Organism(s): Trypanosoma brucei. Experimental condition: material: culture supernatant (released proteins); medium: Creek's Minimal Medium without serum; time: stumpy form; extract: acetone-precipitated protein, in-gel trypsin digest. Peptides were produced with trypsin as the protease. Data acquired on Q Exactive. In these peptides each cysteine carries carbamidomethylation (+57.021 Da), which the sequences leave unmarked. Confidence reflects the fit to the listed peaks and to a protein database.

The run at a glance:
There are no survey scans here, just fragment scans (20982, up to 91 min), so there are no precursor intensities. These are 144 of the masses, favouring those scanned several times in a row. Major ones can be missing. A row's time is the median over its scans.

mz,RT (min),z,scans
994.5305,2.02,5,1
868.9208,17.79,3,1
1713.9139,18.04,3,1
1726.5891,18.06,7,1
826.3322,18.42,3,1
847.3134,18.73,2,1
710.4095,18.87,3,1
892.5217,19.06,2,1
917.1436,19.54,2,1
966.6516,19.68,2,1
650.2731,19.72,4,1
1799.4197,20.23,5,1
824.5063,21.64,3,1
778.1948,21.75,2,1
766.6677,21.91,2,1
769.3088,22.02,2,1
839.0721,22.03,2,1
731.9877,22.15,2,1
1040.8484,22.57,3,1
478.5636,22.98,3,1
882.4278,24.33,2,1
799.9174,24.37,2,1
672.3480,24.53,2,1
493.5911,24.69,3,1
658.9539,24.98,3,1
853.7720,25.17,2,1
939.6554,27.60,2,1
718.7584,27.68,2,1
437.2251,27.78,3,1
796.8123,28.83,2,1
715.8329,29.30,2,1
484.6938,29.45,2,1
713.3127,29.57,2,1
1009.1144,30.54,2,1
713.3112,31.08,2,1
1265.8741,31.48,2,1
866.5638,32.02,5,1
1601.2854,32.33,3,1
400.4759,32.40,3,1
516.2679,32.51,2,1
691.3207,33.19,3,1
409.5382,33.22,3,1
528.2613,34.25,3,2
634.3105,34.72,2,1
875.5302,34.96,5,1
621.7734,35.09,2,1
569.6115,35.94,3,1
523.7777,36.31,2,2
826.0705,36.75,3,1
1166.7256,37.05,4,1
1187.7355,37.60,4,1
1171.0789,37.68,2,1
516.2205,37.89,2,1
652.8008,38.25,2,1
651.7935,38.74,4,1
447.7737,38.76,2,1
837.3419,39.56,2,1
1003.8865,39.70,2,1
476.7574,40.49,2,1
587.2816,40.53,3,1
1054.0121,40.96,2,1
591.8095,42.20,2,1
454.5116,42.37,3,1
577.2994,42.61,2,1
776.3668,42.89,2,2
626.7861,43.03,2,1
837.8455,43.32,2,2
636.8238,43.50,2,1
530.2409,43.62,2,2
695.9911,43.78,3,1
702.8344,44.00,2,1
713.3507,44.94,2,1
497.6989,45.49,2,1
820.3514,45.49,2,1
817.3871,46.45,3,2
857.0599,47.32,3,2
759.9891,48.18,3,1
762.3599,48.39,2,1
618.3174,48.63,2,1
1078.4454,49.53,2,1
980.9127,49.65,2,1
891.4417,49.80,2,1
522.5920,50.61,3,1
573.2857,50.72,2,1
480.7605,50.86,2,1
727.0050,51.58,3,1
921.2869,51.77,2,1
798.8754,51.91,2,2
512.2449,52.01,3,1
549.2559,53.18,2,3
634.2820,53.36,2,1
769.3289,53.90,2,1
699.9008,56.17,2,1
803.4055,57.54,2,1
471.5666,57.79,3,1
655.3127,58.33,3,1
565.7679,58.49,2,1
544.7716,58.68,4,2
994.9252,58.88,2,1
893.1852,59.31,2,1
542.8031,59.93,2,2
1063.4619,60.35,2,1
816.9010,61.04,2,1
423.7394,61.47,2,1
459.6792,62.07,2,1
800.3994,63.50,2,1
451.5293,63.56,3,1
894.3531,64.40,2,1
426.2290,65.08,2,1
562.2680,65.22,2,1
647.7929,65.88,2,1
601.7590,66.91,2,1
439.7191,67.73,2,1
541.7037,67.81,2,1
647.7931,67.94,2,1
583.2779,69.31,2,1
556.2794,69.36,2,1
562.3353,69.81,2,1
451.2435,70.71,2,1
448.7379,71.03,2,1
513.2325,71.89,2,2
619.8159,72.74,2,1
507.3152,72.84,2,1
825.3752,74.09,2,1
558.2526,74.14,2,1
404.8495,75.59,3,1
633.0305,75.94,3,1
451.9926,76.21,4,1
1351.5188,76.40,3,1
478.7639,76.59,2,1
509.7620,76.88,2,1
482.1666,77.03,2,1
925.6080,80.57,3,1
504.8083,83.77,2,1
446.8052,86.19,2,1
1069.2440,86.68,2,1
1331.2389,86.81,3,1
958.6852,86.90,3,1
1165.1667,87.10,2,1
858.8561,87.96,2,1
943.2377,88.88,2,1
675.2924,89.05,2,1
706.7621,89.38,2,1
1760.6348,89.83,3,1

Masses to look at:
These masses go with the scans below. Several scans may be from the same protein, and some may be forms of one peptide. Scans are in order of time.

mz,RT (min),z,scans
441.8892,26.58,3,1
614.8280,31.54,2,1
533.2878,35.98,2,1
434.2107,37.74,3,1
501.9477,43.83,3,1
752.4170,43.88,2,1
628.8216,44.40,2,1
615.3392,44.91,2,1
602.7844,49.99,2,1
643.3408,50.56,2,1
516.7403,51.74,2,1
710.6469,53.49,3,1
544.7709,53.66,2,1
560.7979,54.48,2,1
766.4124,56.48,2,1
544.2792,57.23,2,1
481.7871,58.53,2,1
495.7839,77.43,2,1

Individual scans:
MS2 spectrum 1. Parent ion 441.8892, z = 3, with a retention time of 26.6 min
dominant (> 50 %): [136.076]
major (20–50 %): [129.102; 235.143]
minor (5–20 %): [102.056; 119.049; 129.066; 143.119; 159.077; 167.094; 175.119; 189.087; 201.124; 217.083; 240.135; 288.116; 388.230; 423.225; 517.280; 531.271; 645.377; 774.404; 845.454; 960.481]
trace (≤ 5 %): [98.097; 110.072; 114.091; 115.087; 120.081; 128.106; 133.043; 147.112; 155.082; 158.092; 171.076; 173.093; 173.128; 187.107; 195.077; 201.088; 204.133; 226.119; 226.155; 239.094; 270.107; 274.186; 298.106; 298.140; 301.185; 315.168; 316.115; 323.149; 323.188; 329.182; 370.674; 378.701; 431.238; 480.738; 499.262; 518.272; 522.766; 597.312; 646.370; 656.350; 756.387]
Peak assignments: Imm-E (102.056), Imm-Y (136.076), y_1-NH3 (158.092), internal-AE-CO (173.093), internal-VT-CO (173.128), y_1 (175.119), internal-TD-CO (189.087), internal-AE (201.088), internal-VT (201.124), internal-TD (217.083), a_2 (235.143), internal-TDA-H2O (270.107), y_2 (274.186), internal-TDA (288.116), internal-DAE-H2O (298.106), internal-DAE (316.115), y_5²⁺ (323.188), internal-AEK (329.182), y_6-H2O²⁺ (378.701), y_3 (388.230), y_7²⁺ (423.225), y_8²⁺ (480.738), y_4-H2O (499.262), y_4 (517.280), y_9²⁺ (531.271), y_5 (645.377), y_6-H2O (756.387), y_6 (774.404), y_7 (845.454), y_8 (960.481)
What it could be:
1. YVTDAEKENVR: 99%
From: Heat shock 70 kDa protein, mitochondrial, putative (Tb06.4F7.750, Q585X3)

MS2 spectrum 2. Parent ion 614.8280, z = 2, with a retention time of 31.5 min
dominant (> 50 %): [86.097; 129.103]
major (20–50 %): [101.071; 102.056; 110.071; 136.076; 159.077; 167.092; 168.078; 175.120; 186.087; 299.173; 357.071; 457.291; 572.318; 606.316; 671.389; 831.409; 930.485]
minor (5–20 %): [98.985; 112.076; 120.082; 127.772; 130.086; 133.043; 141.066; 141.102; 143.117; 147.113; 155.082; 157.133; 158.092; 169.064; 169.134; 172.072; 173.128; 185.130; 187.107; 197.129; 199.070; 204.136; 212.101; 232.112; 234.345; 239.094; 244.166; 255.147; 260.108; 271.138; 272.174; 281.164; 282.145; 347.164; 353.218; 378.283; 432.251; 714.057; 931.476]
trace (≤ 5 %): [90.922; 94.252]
Peak assignments: Imm-L/I (86.097), a_1 (101.071), Imm-C(cam) (133.043), a_2 (158.092), b_2-H2O (168.078), b_2-NH3 (169.064), y_1 (175.120), b_2 (186.087), internal-VC-CO (232.112), y_2-NH3 (255.147), internal-VC (260.108), y_2 (272.174), b_3-H2O (281.164), b_3-NH3 (282.145), b_3 (299.173), y_4 (457.291), y_5 (572.318), p-NH3²⁺ (606.316), y_6 (671.389), y_7 (831.409), y_8 (930.485)
What it could be:
1. QGLVCVDGKPR: 99%
From: 40S ribosomal protein S4 (Tb11.02.1085, Q386F2)

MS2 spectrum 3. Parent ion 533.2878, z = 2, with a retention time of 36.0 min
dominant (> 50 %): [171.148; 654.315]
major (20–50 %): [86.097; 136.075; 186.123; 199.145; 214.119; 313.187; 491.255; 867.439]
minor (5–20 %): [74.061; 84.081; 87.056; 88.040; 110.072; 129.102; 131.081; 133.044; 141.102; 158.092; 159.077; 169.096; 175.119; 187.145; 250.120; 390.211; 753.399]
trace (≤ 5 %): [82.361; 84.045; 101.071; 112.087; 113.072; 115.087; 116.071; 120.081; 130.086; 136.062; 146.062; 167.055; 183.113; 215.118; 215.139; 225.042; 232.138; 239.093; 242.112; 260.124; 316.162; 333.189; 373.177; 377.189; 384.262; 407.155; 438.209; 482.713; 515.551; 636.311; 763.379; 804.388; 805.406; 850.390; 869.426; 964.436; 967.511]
Peak assignments: Imm-T (74.061), Imm-N (87.056), Imm-R-NH3 (112.087), internal-TG-CO (131.081), Imm-Y (136.075), y_1-NH3 (158.092), internal-TG (159.077), a_2 (171.148), y_1 (175.119), internal-VN-CO (186.123), b_2 (199.145), internal-VN (214.119), y_2-NH3 (215.118), y_2 (232.138), internal-TGT-H2O (242.112), internal-TGT (260.124), b_3 (313.187), y_3-NH3 (316.162), y_3 (333.189), y_4-NH3 (373.177), y_4 (390.211), y_5 (491.255), y_6-H2O (636.311), y_6 (654.315), y_7 (753.399), y_8-NH3 (850.390), y_8 (867.439)
What it could be:
1. VVNVYTGTGR: 99%
From: 40S ribosomal protein S4 (Tb11.02.1085, Q386F2)

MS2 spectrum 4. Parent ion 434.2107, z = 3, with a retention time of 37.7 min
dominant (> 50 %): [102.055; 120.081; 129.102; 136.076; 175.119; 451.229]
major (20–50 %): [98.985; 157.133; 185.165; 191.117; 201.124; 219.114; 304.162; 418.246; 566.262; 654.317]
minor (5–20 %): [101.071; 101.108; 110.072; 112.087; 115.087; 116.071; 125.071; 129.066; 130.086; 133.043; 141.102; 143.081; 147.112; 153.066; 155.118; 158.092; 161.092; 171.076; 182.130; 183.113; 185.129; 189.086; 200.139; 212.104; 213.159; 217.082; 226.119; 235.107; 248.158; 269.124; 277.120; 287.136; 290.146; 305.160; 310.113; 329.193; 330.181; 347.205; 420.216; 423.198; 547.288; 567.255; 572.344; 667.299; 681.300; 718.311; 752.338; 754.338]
Peak assignments: a_1 (101.108), Imm-E (102.055), Imm-R-NH3 (112.087), Imm-F (120.081), y_1-NH3 (158.092), y_1 (175.119), b_2-H2O (182.130), b_2-NH3 (183.113), b_2 (200.139), y_3²⁺ (226.119), y_2-NH3 (287.136), y_2 (304.162), b_3-H2O (329.193), b_3-NH3 (330.181), b_3 (347.205), b_4 (418.246), y_3 (451.229), b_5 (547.288), y_4 (566.262), y_5 (667.299), y_6 (754.338)
What it could be:
1. KAFAESTDFER: 99%
From: Large ribosomal subunit protein eL14 (P55842)

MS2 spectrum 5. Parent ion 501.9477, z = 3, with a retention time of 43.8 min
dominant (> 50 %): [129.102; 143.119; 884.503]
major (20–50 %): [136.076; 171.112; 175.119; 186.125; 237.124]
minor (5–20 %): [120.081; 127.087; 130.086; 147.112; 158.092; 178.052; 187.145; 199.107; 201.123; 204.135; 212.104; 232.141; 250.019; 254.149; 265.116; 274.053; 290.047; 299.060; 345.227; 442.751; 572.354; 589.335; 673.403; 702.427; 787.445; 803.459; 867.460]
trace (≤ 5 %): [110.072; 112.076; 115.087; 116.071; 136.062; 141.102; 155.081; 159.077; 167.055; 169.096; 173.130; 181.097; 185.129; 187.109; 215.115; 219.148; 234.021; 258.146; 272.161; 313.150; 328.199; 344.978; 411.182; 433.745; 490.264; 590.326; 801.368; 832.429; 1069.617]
Peak assignments: Imm-Y (136.076), a_2 (143.119), y_1-NH3 (158.092), b_2 (171.112), y_1 (175.119), internal-GK (186.125), internal-PN (212.104), y_2-NH3 (215.115), y_2 (232.141), b_3-H2O (254.149), b_3 (272.161), internal-PNT (313.150), y_3-NH3 (328.199), y_3 (345.227), y_9-H2O²⁺ (433.745), y_9²⁺ (442.751), y_6 (572.354), y_7 (673.403), y_8 (787.445), y_9-NH3 (867.460), y_9 (884.503), y_11 (1069.617)
What it could be:
1. GITYGKPNTAGVLGR: 99%
From: Ribosomal protein L15 (Tb09.244.2720, Q38CY7)

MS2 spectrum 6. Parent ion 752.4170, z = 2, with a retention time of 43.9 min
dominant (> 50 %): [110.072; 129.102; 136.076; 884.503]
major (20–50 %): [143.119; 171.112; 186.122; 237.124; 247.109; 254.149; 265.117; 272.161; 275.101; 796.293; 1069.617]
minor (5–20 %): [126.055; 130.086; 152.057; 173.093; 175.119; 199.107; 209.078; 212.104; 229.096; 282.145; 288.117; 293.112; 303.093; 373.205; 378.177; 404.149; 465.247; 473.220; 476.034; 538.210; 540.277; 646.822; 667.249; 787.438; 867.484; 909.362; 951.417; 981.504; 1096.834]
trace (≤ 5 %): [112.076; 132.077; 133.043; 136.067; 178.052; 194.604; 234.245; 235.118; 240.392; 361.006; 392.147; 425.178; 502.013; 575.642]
The same neutral mass as scan 5, at another charge and at about the same time. Recurring here: scan 5's b_2, b_3, y_1, y_8, y_9 and y_11.
Peak assignments: Imm-Y (136.076), a_2 (143.119), b_2 (171.112), y_1 (175.119), b_3-H2O (254.149), b_3 (272.161), internal-PNTAGV (540.277), y_8 (787.438), y_9-NH3 (867.484), y_9 (884.503), y_11 (1069.617)
What it could be:
1. GITYGKPNTAGVLGR: 90%
From: Ribosomal protein L15 (Tb09.244.2720, Q38CY7)

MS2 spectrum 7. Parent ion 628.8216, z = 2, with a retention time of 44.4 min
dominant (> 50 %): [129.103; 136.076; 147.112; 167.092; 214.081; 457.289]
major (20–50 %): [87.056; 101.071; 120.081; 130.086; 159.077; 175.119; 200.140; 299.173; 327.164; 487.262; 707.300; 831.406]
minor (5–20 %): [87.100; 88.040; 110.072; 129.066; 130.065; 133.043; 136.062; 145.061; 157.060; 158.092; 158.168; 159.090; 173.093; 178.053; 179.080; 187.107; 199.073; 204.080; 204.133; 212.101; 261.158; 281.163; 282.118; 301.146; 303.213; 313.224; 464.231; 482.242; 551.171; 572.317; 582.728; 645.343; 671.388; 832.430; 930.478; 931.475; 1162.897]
Relative to scan 2, the neutral mass is about 27.99 Da heavier. Shared peaks include scan 2's y_1, y_4, y_5, y_6, y_7 and y_8. Moved by the same mass: scan 2's b_2 to 214.081, b_3 to 327.164.
Peak assignments: Imm-D (88.040), Imm-Q (101.071), a_1 (129.066), Imm-C(cam) (133.043), b_1 (157.060), y_1-NH3 (158.092), y_1 (175.119), b_2 (214.081), a_3 (299.173), b_3 (327.164), y_4 (457.289), y_5 (572.317), y_6 (671.388), y_7 (831.406), y_8 (930.478)
What it could be:
1. [Formyl]-QGLVCVDGKPR: 90%
From: 40S ribosomal protein S4 (Tb11.02.1085, Q386F2)

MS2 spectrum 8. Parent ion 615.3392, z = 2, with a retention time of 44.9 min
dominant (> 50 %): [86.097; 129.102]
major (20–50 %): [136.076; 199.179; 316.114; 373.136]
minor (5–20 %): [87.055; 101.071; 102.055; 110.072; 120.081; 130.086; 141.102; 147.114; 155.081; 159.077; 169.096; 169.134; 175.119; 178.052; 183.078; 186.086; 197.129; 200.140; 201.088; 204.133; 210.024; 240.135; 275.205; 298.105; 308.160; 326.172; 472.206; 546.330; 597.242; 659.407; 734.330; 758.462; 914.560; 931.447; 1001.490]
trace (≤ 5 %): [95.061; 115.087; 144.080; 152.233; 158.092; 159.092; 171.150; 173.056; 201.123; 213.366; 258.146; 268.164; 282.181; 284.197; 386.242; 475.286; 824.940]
Peak assignments: Imm-L/I (86.097), Imm-E (102.055), y_1-H2O (129.102), y_1-NH3 (130.086), y_1 (147.114), internal-DG (173.056), b_2-H2O (183.078), b_2 (201.088), internal-EK-H2O (240.135), internal-EK (258.146), y_2 (275.205), internal-VIA (284.197), b_3-H2O (298.105), b_3 (316.114), b_4 (373.136), y_3-H2O (386.242), b_5 (472.206), y_4 (475.286), y_5 (546.330), y_6 (659.407), y_7 (758.462), y_9 (914.560)
What it could be:
1. [Formyl]-ATDGVVIAAEKK: 90%
From: Proteasome subunit alpha type-2 (Q9U793)

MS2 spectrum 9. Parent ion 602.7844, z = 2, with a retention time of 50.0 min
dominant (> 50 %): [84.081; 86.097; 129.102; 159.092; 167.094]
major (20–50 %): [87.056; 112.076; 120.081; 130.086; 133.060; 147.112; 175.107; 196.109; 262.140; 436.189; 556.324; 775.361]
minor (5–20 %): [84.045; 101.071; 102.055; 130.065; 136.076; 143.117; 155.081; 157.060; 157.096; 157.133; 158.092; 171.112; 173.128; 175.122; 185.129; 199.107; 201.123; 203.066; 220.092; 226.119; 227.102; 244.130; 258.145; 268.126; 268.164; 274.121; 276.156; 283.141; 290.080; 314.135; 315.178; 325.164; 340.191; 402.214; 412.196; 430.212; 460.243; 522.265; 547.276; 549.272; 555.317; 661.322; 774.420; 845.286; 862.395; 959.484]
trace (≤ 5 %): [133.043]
Peak assignments: Imm-E-H2O (84.045), Imm-K-NH3 (84.081), Imm-L/I (86.097), Imm-E (102.055), a_1 (129.102), y_1-NH3 (130.086), Imm-C(cam) (133.043), y_1 (147.112), b_1 (157.096), Imm-W (159.092), y_2-H2O (258.145), y_2 (276.156), internal-SPE (314.135), a_2 (315.178), b_2-H2O (325.164), a_3 (402.214), b_3-H2O (412.196), b_3 (430.212), y_3 (436.189), y_4 (549.272), y_6 (775.361), y_7 (862.395)
What it could be:
1. [Formyl]-KWSPELCEK: 70%
2. something unlisted: 30%
From: Glycerol kinase, glycosomal (GK, Q9NJP9), if the peptide is right

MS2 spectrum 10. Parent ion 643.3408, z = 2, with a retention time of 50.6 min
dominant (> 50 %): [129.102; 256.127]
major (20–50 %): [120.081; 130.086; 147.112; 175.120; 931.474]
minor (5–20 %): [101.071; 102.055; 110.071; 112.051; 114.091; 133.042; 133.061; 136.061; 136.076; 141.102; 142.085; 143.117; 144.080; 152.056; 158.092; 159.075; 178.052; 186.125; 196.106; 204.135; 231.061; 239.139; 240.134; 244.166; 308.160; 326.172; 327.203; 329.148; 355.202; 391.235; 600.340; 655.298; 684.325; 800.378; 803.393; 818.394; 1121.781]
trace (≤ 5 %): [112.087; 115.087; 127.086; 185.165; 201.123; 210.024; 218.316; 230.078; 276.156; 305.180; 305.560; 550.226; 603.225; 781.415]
Peak assignments: Imm-Q (101.071), Imm-E (102.055), Imm-R-NH3 (112.087), a_1 (114.091), y_1-H2O (129.102), y_1-NH3 (130.086), b_1 (142.085), y_1 (147.112), b_2 (256.127), y_2 (276.156), a_3 (327.203), b_3 (355.202), y_6-H2O (800.378), y_6 (818.394), y_7 (931.474)
What it could be:
1. [Formyl]-INVIQEREEK: 90%
From: 40S ribosomal protein S4 (Tb11.02.1085, Q386F2)

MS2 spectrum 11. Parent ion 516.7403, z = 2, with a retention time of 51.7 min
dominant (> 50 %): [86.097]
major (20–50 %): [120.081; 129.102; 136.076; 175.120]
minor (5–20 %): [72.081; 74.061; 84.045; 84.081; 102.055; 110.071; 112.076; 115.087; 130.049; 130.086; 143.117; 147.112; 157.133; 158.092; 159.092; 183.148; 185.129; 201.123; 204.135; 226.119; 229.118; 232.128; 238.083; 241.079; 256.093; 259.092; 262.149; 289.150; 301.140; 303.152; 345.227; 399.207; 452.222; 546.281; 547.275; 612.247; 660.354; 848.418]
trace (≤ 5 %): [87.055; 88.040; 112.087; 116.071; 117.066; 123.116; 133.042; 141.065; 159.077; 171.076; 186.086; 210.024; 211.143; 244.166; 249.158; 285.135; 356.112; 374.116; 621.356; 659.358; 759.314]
Peak assignments: Imm-T (74.061), Imm-E-H2O (84.045), Imm-L/I (86.097), Imm-D (88.040), a_1 (102.055), Imm-H (110.071), Imm-R-NH3 (112.087), Imm-F (120.081), b_1 (130.049), y_1-NH3 (158.092), y_1 (175.120), internal-DI-CO (201.123), internal-DI (229.118), b_2-H2O (241.079), b_2 (259.092), y_2 (262.149), internal-FH (285.135), b_3-H2O (356.112), b_3 (374.116), y_3 (399.207), y_7²⁺ (452.222), y_4 (546.281), y_5 (659.358)
What it could be:
1. [Formyl]-TEDIFHSR: 90%
From: Uncharacterized protein (Tb11.01.8770, Q380Y7)

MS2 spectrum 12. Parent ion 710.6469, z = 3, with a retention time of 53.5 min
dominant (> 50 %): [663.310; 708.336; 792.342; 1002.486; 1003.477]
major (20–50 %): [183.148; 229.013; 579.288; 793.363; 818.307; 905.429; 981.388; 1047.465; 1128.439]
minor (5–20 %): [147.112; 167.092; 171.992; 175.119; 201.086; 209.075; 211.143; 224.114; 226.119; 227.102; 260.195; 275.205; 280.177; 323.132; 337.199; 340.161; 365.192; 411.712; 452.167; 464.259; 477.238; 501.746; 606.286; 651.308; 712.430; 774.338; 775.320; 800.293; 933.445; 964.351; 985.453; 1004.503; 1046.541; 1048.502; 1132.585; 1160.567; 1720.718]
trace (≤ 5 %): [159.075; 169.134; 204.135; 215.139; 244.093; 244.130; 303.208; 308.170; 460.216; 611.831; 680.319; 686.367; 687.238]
Peak assignments: y_1 (175.119), internal-PI-CO (183.148), internal-PI (211.143), b_2-H2O (226.119), b_2-NH3 (227.102), internal-EN (244.093), b_2 (244.130), y_4-NH3 (460.216), y_4 (477.238), y_9²⁺ (501.746), y_5 (606.286), y_6 (663.310), y_7-H2O (774.338), y_7-NH3 (775.320), y_7 (792.342), b_7-H2O (800.293), b_7 (818.307), y_8 (905.429), b_8-NH3 (964.351), b_8 (981.388), y_9-NH3 (985.453), y_9 (1002.486), b_9 (1128.439)
What it could be:
1. KDDNSEEYFPIEGENSTR: 99%
From: Uncharacterized protein (Tb11.01.8770, Q380Y7)

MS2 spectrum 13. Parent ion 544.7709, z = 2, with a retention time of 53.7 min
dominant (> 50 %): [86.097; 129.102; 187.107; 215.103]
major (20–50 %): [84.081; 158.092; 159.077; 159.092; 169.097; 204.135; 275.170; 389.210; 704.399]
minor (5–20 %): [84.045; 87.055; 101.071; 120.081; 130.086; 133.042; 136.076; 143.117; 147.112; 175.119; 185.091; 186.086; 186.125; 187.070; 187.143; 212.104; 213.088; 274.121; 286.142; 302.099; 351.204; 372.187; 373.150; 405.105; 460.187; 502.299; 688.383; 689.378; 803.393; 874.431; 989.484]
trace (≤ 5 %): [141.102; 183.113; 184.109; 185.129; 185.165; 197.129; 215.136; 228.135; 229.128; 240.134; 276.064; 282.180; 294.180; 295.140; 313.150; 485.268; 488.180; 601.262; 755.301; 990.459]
Peak assignments: Imm-K-NH3 (84.081), Imm-L/I (86.097), Imm-N (87.055), y_1-H2O (129.102), y_1-NH3 (130.086), y_1 (147.112), internal-NA-CO (158.092), internal-DA-CO (159.077), Imm-W (159.092), internal-NA (186.086), y_2-H2O (186.125), internal-DA (187.070), a_2 (187.107), y_2 (204.135), b_2 (215.103), internal-IN (228.135), y_3 (275.170), b_3 (286.142), internal-DAD (302.099), y_4-NH3 (372.187), internal-ADW (373.150), y_4 (389.210), y_5-NH3 (485.268), internal-DADW (488.180), y_5 (502.299), y_6 (688.383), y_7 (803.393), y_8 (874.431), y_9 (989.484)
What it could be:
1. VDADWINAGK: 99%
From: Succinyl-CoA:3-ketoacid-coenzyme A transferase (Tb11.02.0290, Q386P1)

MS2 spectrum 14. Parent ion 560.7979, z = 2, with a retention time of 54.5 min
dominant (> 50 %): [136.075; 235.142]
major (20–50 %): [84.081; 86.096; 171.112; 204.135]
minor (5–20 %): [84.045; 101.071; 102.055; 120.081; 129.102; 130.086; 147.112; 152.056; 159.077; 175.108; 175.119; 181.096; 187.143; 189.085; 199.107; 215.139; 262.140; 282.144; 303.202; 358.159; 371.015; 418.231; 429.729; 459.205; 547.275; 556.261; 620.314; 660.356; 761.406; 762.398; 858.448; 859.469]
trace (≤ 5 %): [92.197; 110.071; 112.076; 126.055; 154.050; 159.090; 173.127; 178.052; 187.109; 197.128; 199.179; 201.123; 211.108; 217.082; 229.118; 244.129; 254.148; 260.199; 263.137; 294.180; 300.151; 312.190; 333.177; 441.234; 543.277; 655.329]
Peak assignments: Imm-E-H2O (84.045), Imm-K-NH3 (84.081), Imm-L/I (86.096), Imm-E (102.055), y_1-H2O (129.102), y_1-NH3 (130.086), Imm-Y (136.075), y_1 (147.112), internal-PT-CO (171.112), internal-PT-H2O (181.096), y_2-NH3 (187.109), internal-TL-CO (187.143), internal-VP (197.128), internal-PT (199.107), y_2 (204.135), internal-TL (215.139), a_2 (235.142), b_2 (263.137), internal-PTL-H2O (294.180), y_3 (303.202), internal-PTL (312.190), internal-LED (358.159), y_4 (418.231), y_8²⁺ (429.729), internal-PTLE (441.234), internal-TLED (459.205), y_5 (547.275), internal-PTLED (556.261), internal-PTLEDV (655.329), y_6 (660.356), y_7 (761.406), y_8 (858.448)
What it could be:
1. YVPTLEDVGK: 99%
From: Uncharacterized protein (Tb11.01.8770, Q380Y7)

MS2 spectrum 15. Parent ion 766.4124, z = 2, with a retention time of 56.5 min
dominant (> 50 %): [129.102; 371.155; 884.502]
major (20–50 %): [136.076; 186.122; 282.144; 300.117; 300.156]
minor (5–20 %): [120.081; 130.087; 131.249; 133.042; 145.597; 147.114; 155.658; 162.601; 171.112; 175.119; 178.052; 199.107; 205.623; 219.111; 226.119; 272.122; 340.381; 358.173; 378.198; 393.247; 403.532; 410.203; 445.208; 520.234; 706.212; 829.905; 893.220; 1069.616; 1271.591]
Peak assignments: Imm-Y (136.076), a_2 (171.112), y_1 (175.119), internal-GK (186.122), b_2 (199.107), b_3-H2O (282.144), b_3 (300.156), b_4-H2O (445.208), b_5 (520.234), y_9 (884.502), y_11 (1069.616)
What it could be:
1. [Formyl]-GITYGKPNTAGVLGR: 35%
2. something unlisted: 65%
From: Ribosomal protein L15 (Tb09.244.2720, Q38CY7), if the peptide is right

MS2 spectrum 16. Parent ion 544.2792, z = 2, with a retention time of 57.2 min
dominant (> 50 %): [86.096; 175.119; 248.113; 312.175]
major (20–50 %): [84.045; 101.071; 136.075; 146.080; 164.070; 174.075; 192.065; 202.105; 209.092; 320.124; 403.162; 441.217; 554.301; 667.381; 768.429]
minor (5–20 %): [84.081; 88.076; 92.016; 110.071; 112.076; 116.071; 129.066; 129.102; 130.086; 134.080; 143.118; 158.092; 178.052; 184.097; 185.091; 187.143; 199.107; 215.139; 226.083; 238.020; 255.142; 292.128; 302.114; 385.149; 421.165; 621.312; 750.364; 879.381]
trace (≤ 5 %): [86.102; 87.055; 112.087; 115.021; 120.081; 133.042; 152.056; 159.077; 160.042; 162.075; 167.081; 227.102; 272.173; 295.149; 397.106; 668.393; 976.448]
Peak assignments: Imm-E-H2O (84.045), Imm-L/I (86.096), Imm-Q (101.071), Imm-H (110.071), Imm-R-NH3 (112.087), Imm-Y (136.075), y_1-NH3 (158.092), a_1 (164.070), y_1 (175.119), internal-TL-CO (187.143), b_1 (192.065), internal-TL (215.139), a_2 (292.128), y_2-NH3 (295.149), b_2-H2O (302.114), y_2 (312.175), b_2 (320.124), b_3-H2O (403.162), b_3 (421.165), y_3 (441.217), y_4 (554.301), y_5 (667.381), y_6 (768.429)
What it could be:
1. [Formyl]-YQTLIEHR: 90%
From: Succinyl-CoA:3-ketoacid-coenzyme A transferase (Tb11.02.0290, Q386P1)

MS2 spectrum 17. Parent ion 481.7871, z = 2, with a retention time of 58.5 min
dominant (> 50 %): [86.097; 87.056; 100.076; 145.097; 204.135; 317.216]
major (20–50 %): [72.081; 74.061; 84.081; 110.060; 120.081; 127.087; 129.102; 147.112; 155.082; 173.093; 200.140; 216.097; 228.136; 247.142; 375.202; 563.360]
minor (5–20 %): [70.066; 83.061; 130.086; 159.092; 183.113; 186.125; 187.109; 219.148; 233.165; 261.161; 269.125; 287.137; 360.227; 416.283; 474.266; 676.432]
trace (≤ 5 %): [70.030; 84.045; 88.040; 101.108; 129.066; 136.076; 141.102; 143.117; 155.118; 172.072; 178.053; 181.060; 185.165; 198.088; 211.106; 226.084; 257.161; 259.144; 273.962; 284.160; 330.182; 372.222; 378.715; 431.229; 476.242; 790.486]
Peak assignments: Imm-V (72.081), Imm-T (74.061), Imm-K-NH3 (84.081), Imm-L/I (86.097), Imm-N (87.056), Imm-K (101.108), Imm-F (120.081), y_1-H2O (129.102), y_1-NH3 (130.086), a_2 (145.097), y_1 (147.112), b_2-H2O (155.082), b_2 (173.093), y_2-H2O (186.125), y_2-NH3 (187.109), internal-TN-H2O (198.088), internal-NI-CO (200.140), y_2 (204.135), internal-TN (216.097), internal-NI (228.136), internal-IF-CO (233.165), a_3 (259.144), internal-IF (261.161), b_3-H2O (269.125), b_3 (287.137), y_3 (317.216), internal-NIF (375.202), y_4 (416.283), y_5 (563.360), y_6 (676.432), y_7 (790.486)
What it could be:
1. ATNIFVIGK: 99%
From: 40S ribosomal protein S4 (Tb11.02.1085, Q386F2)

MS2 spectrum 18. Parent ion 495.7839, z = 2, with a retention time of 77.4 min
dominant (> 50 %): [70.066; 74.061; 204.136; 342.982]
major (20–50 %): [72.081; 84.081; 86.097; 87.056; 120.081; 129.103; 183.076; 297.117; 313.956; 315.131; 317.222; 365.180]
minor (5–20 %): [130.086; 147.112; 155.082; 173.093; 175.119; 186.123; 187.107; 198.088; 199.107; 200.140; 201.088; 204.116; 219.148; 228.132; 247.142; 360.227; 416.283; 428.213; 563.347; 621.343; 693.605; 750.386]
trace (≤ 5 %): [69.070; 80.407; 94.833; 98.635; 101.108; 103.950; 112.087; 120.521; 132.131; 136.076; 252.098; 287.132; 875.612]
Against scan 17, this peptide measures about 27.99 Da heavier. The peaks in common include scan 17's y_1, y_2, y_3, y_4 and y_5. Moved by the same mass: scan 17's b_2 to 201.088, b_3 to 315.131.
Peak assignments: Imm-V (72.081), Imm-T (74.061), Imm-K-NH3 (84.081), Imm-L/I (86.097), Imm-N (87.056), Imm-K (101.108), Imm-F (120.081), y_1-H2O (129.103), y_1-NH3 (130.086), y_1 (147.112), a_2 (173.093), b_2-H2O (183.076), y_2-H2O (186.123), y_2-NH3 (187.107), b_2 (201.088), y_2 (204.136), internal-FV-CO (219.148), internal-FV (247.142), a_3 (287.132), b_3-H2O (297.117), b_3 (315.131), y_3 (317.222), internal-IFV (360.227), y_4 (416.283), b_4 (428.213), y_5 (563.347)
What it could be:
1. [Formyl]-ATNIFVIGK: 90%
From: 40S ribosomal protein S4 (Tb11.02.1085, Q386F2)

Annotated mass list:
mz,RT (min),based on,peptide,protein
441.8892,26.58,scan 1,YVTDAEKENVR,Tb06.4F7.750
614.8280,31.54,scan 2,QGLVCVDGKPR,40S ribosomal protein S4 (Q386F2)
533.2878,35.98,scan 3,VVNVYTGTGR,40S ribosomal protein S4 (Q386F2)
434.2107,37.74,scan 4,KAFAESTDFER,Large ribosomal subunit protein eL14 (P55842)
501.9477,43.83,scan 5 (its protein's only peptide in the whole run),GITYGKPNTAGVLGR,Ribosomal protein L15 (Q38CY7) (rests on one peptide)
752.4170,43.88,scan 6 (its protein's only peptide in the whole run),GITYGKPNTAGVLGR,Ribosomal protein L15 (Q38CY7) (rests on one peptide)
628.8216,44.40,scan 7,[Formyl]-QGLVCVDGKPR,40S ribosomal protein S4 (Q386F2)
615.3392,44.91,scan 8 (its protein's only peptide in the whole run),[Formyl]-ATDGVVIAAEKK,Proteasome subunit alpha type-2 (Q9U793) (rests on one peptide)
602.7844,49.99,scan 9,[Formyl]-KWSPELCEK (uncertain),"GK, if the peptide is right"
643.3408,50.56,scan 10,[Formyl]-INVIQEREEK,40S ribosomal protein S4 (Q386F2)
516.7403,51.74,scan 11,[Formyl]-TEDIFHSR,Uncharacterized protein (Q380Y7)
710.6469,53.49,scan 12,KDDNSEEYFPIEGENSTR,Uncharacterized protein (Q380Y7)
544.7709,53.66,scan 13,VDADWINAGK,Succinyl-CoA:3-ketoacid-coenzyme A transferase (Q386P1)
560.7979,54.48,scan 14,YVPTLEDVGK,Uncharacterized protein (Q380Y7)
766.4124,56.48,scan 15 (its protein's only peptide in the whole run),[Formyl]-GITYGKPNTAGVLGR (only a guess),"Ribosomal protein L15 (Q38CY7), if the peptide is right (rests on one peptide)"
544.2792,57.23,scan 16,[Formyl]-YQTLIEHR,Succinyl-CoA:3-ketoacid-coenzyme A transferase (Q386P1)
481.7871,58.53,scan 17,ATNIFVIGK,40S ribosomal protein S4 (Q386F2)
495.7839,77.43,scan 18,[Formyl]-ATNIFVIGK,40S ribosomal protein S4 (Q386F2)

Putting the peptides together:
- Scans 2, 3, 7, 10, 17 and 18: 4 peptides of 40S ribosomal protein S4 (Tb11.02.1085, Q386F2). These scans cover residues 64-74, 123-132, 219-227 and 244-253 of its 273 residues.
- Scans 11, 12 and 14: 3 peptides of Uncharacterized protein (Tb11.01.8770, Q380Y7). These scans cover residues 276-283 and 579-606 of its 1004 residues.
- Scans 13 and 16: 2 peptides of Succinyl-CoA:3-ketoacid-coenzyme A transferase (Tb11.02.0290, Q386P1). These scans cover residues 247-254 and 334-343 of its 493 residues.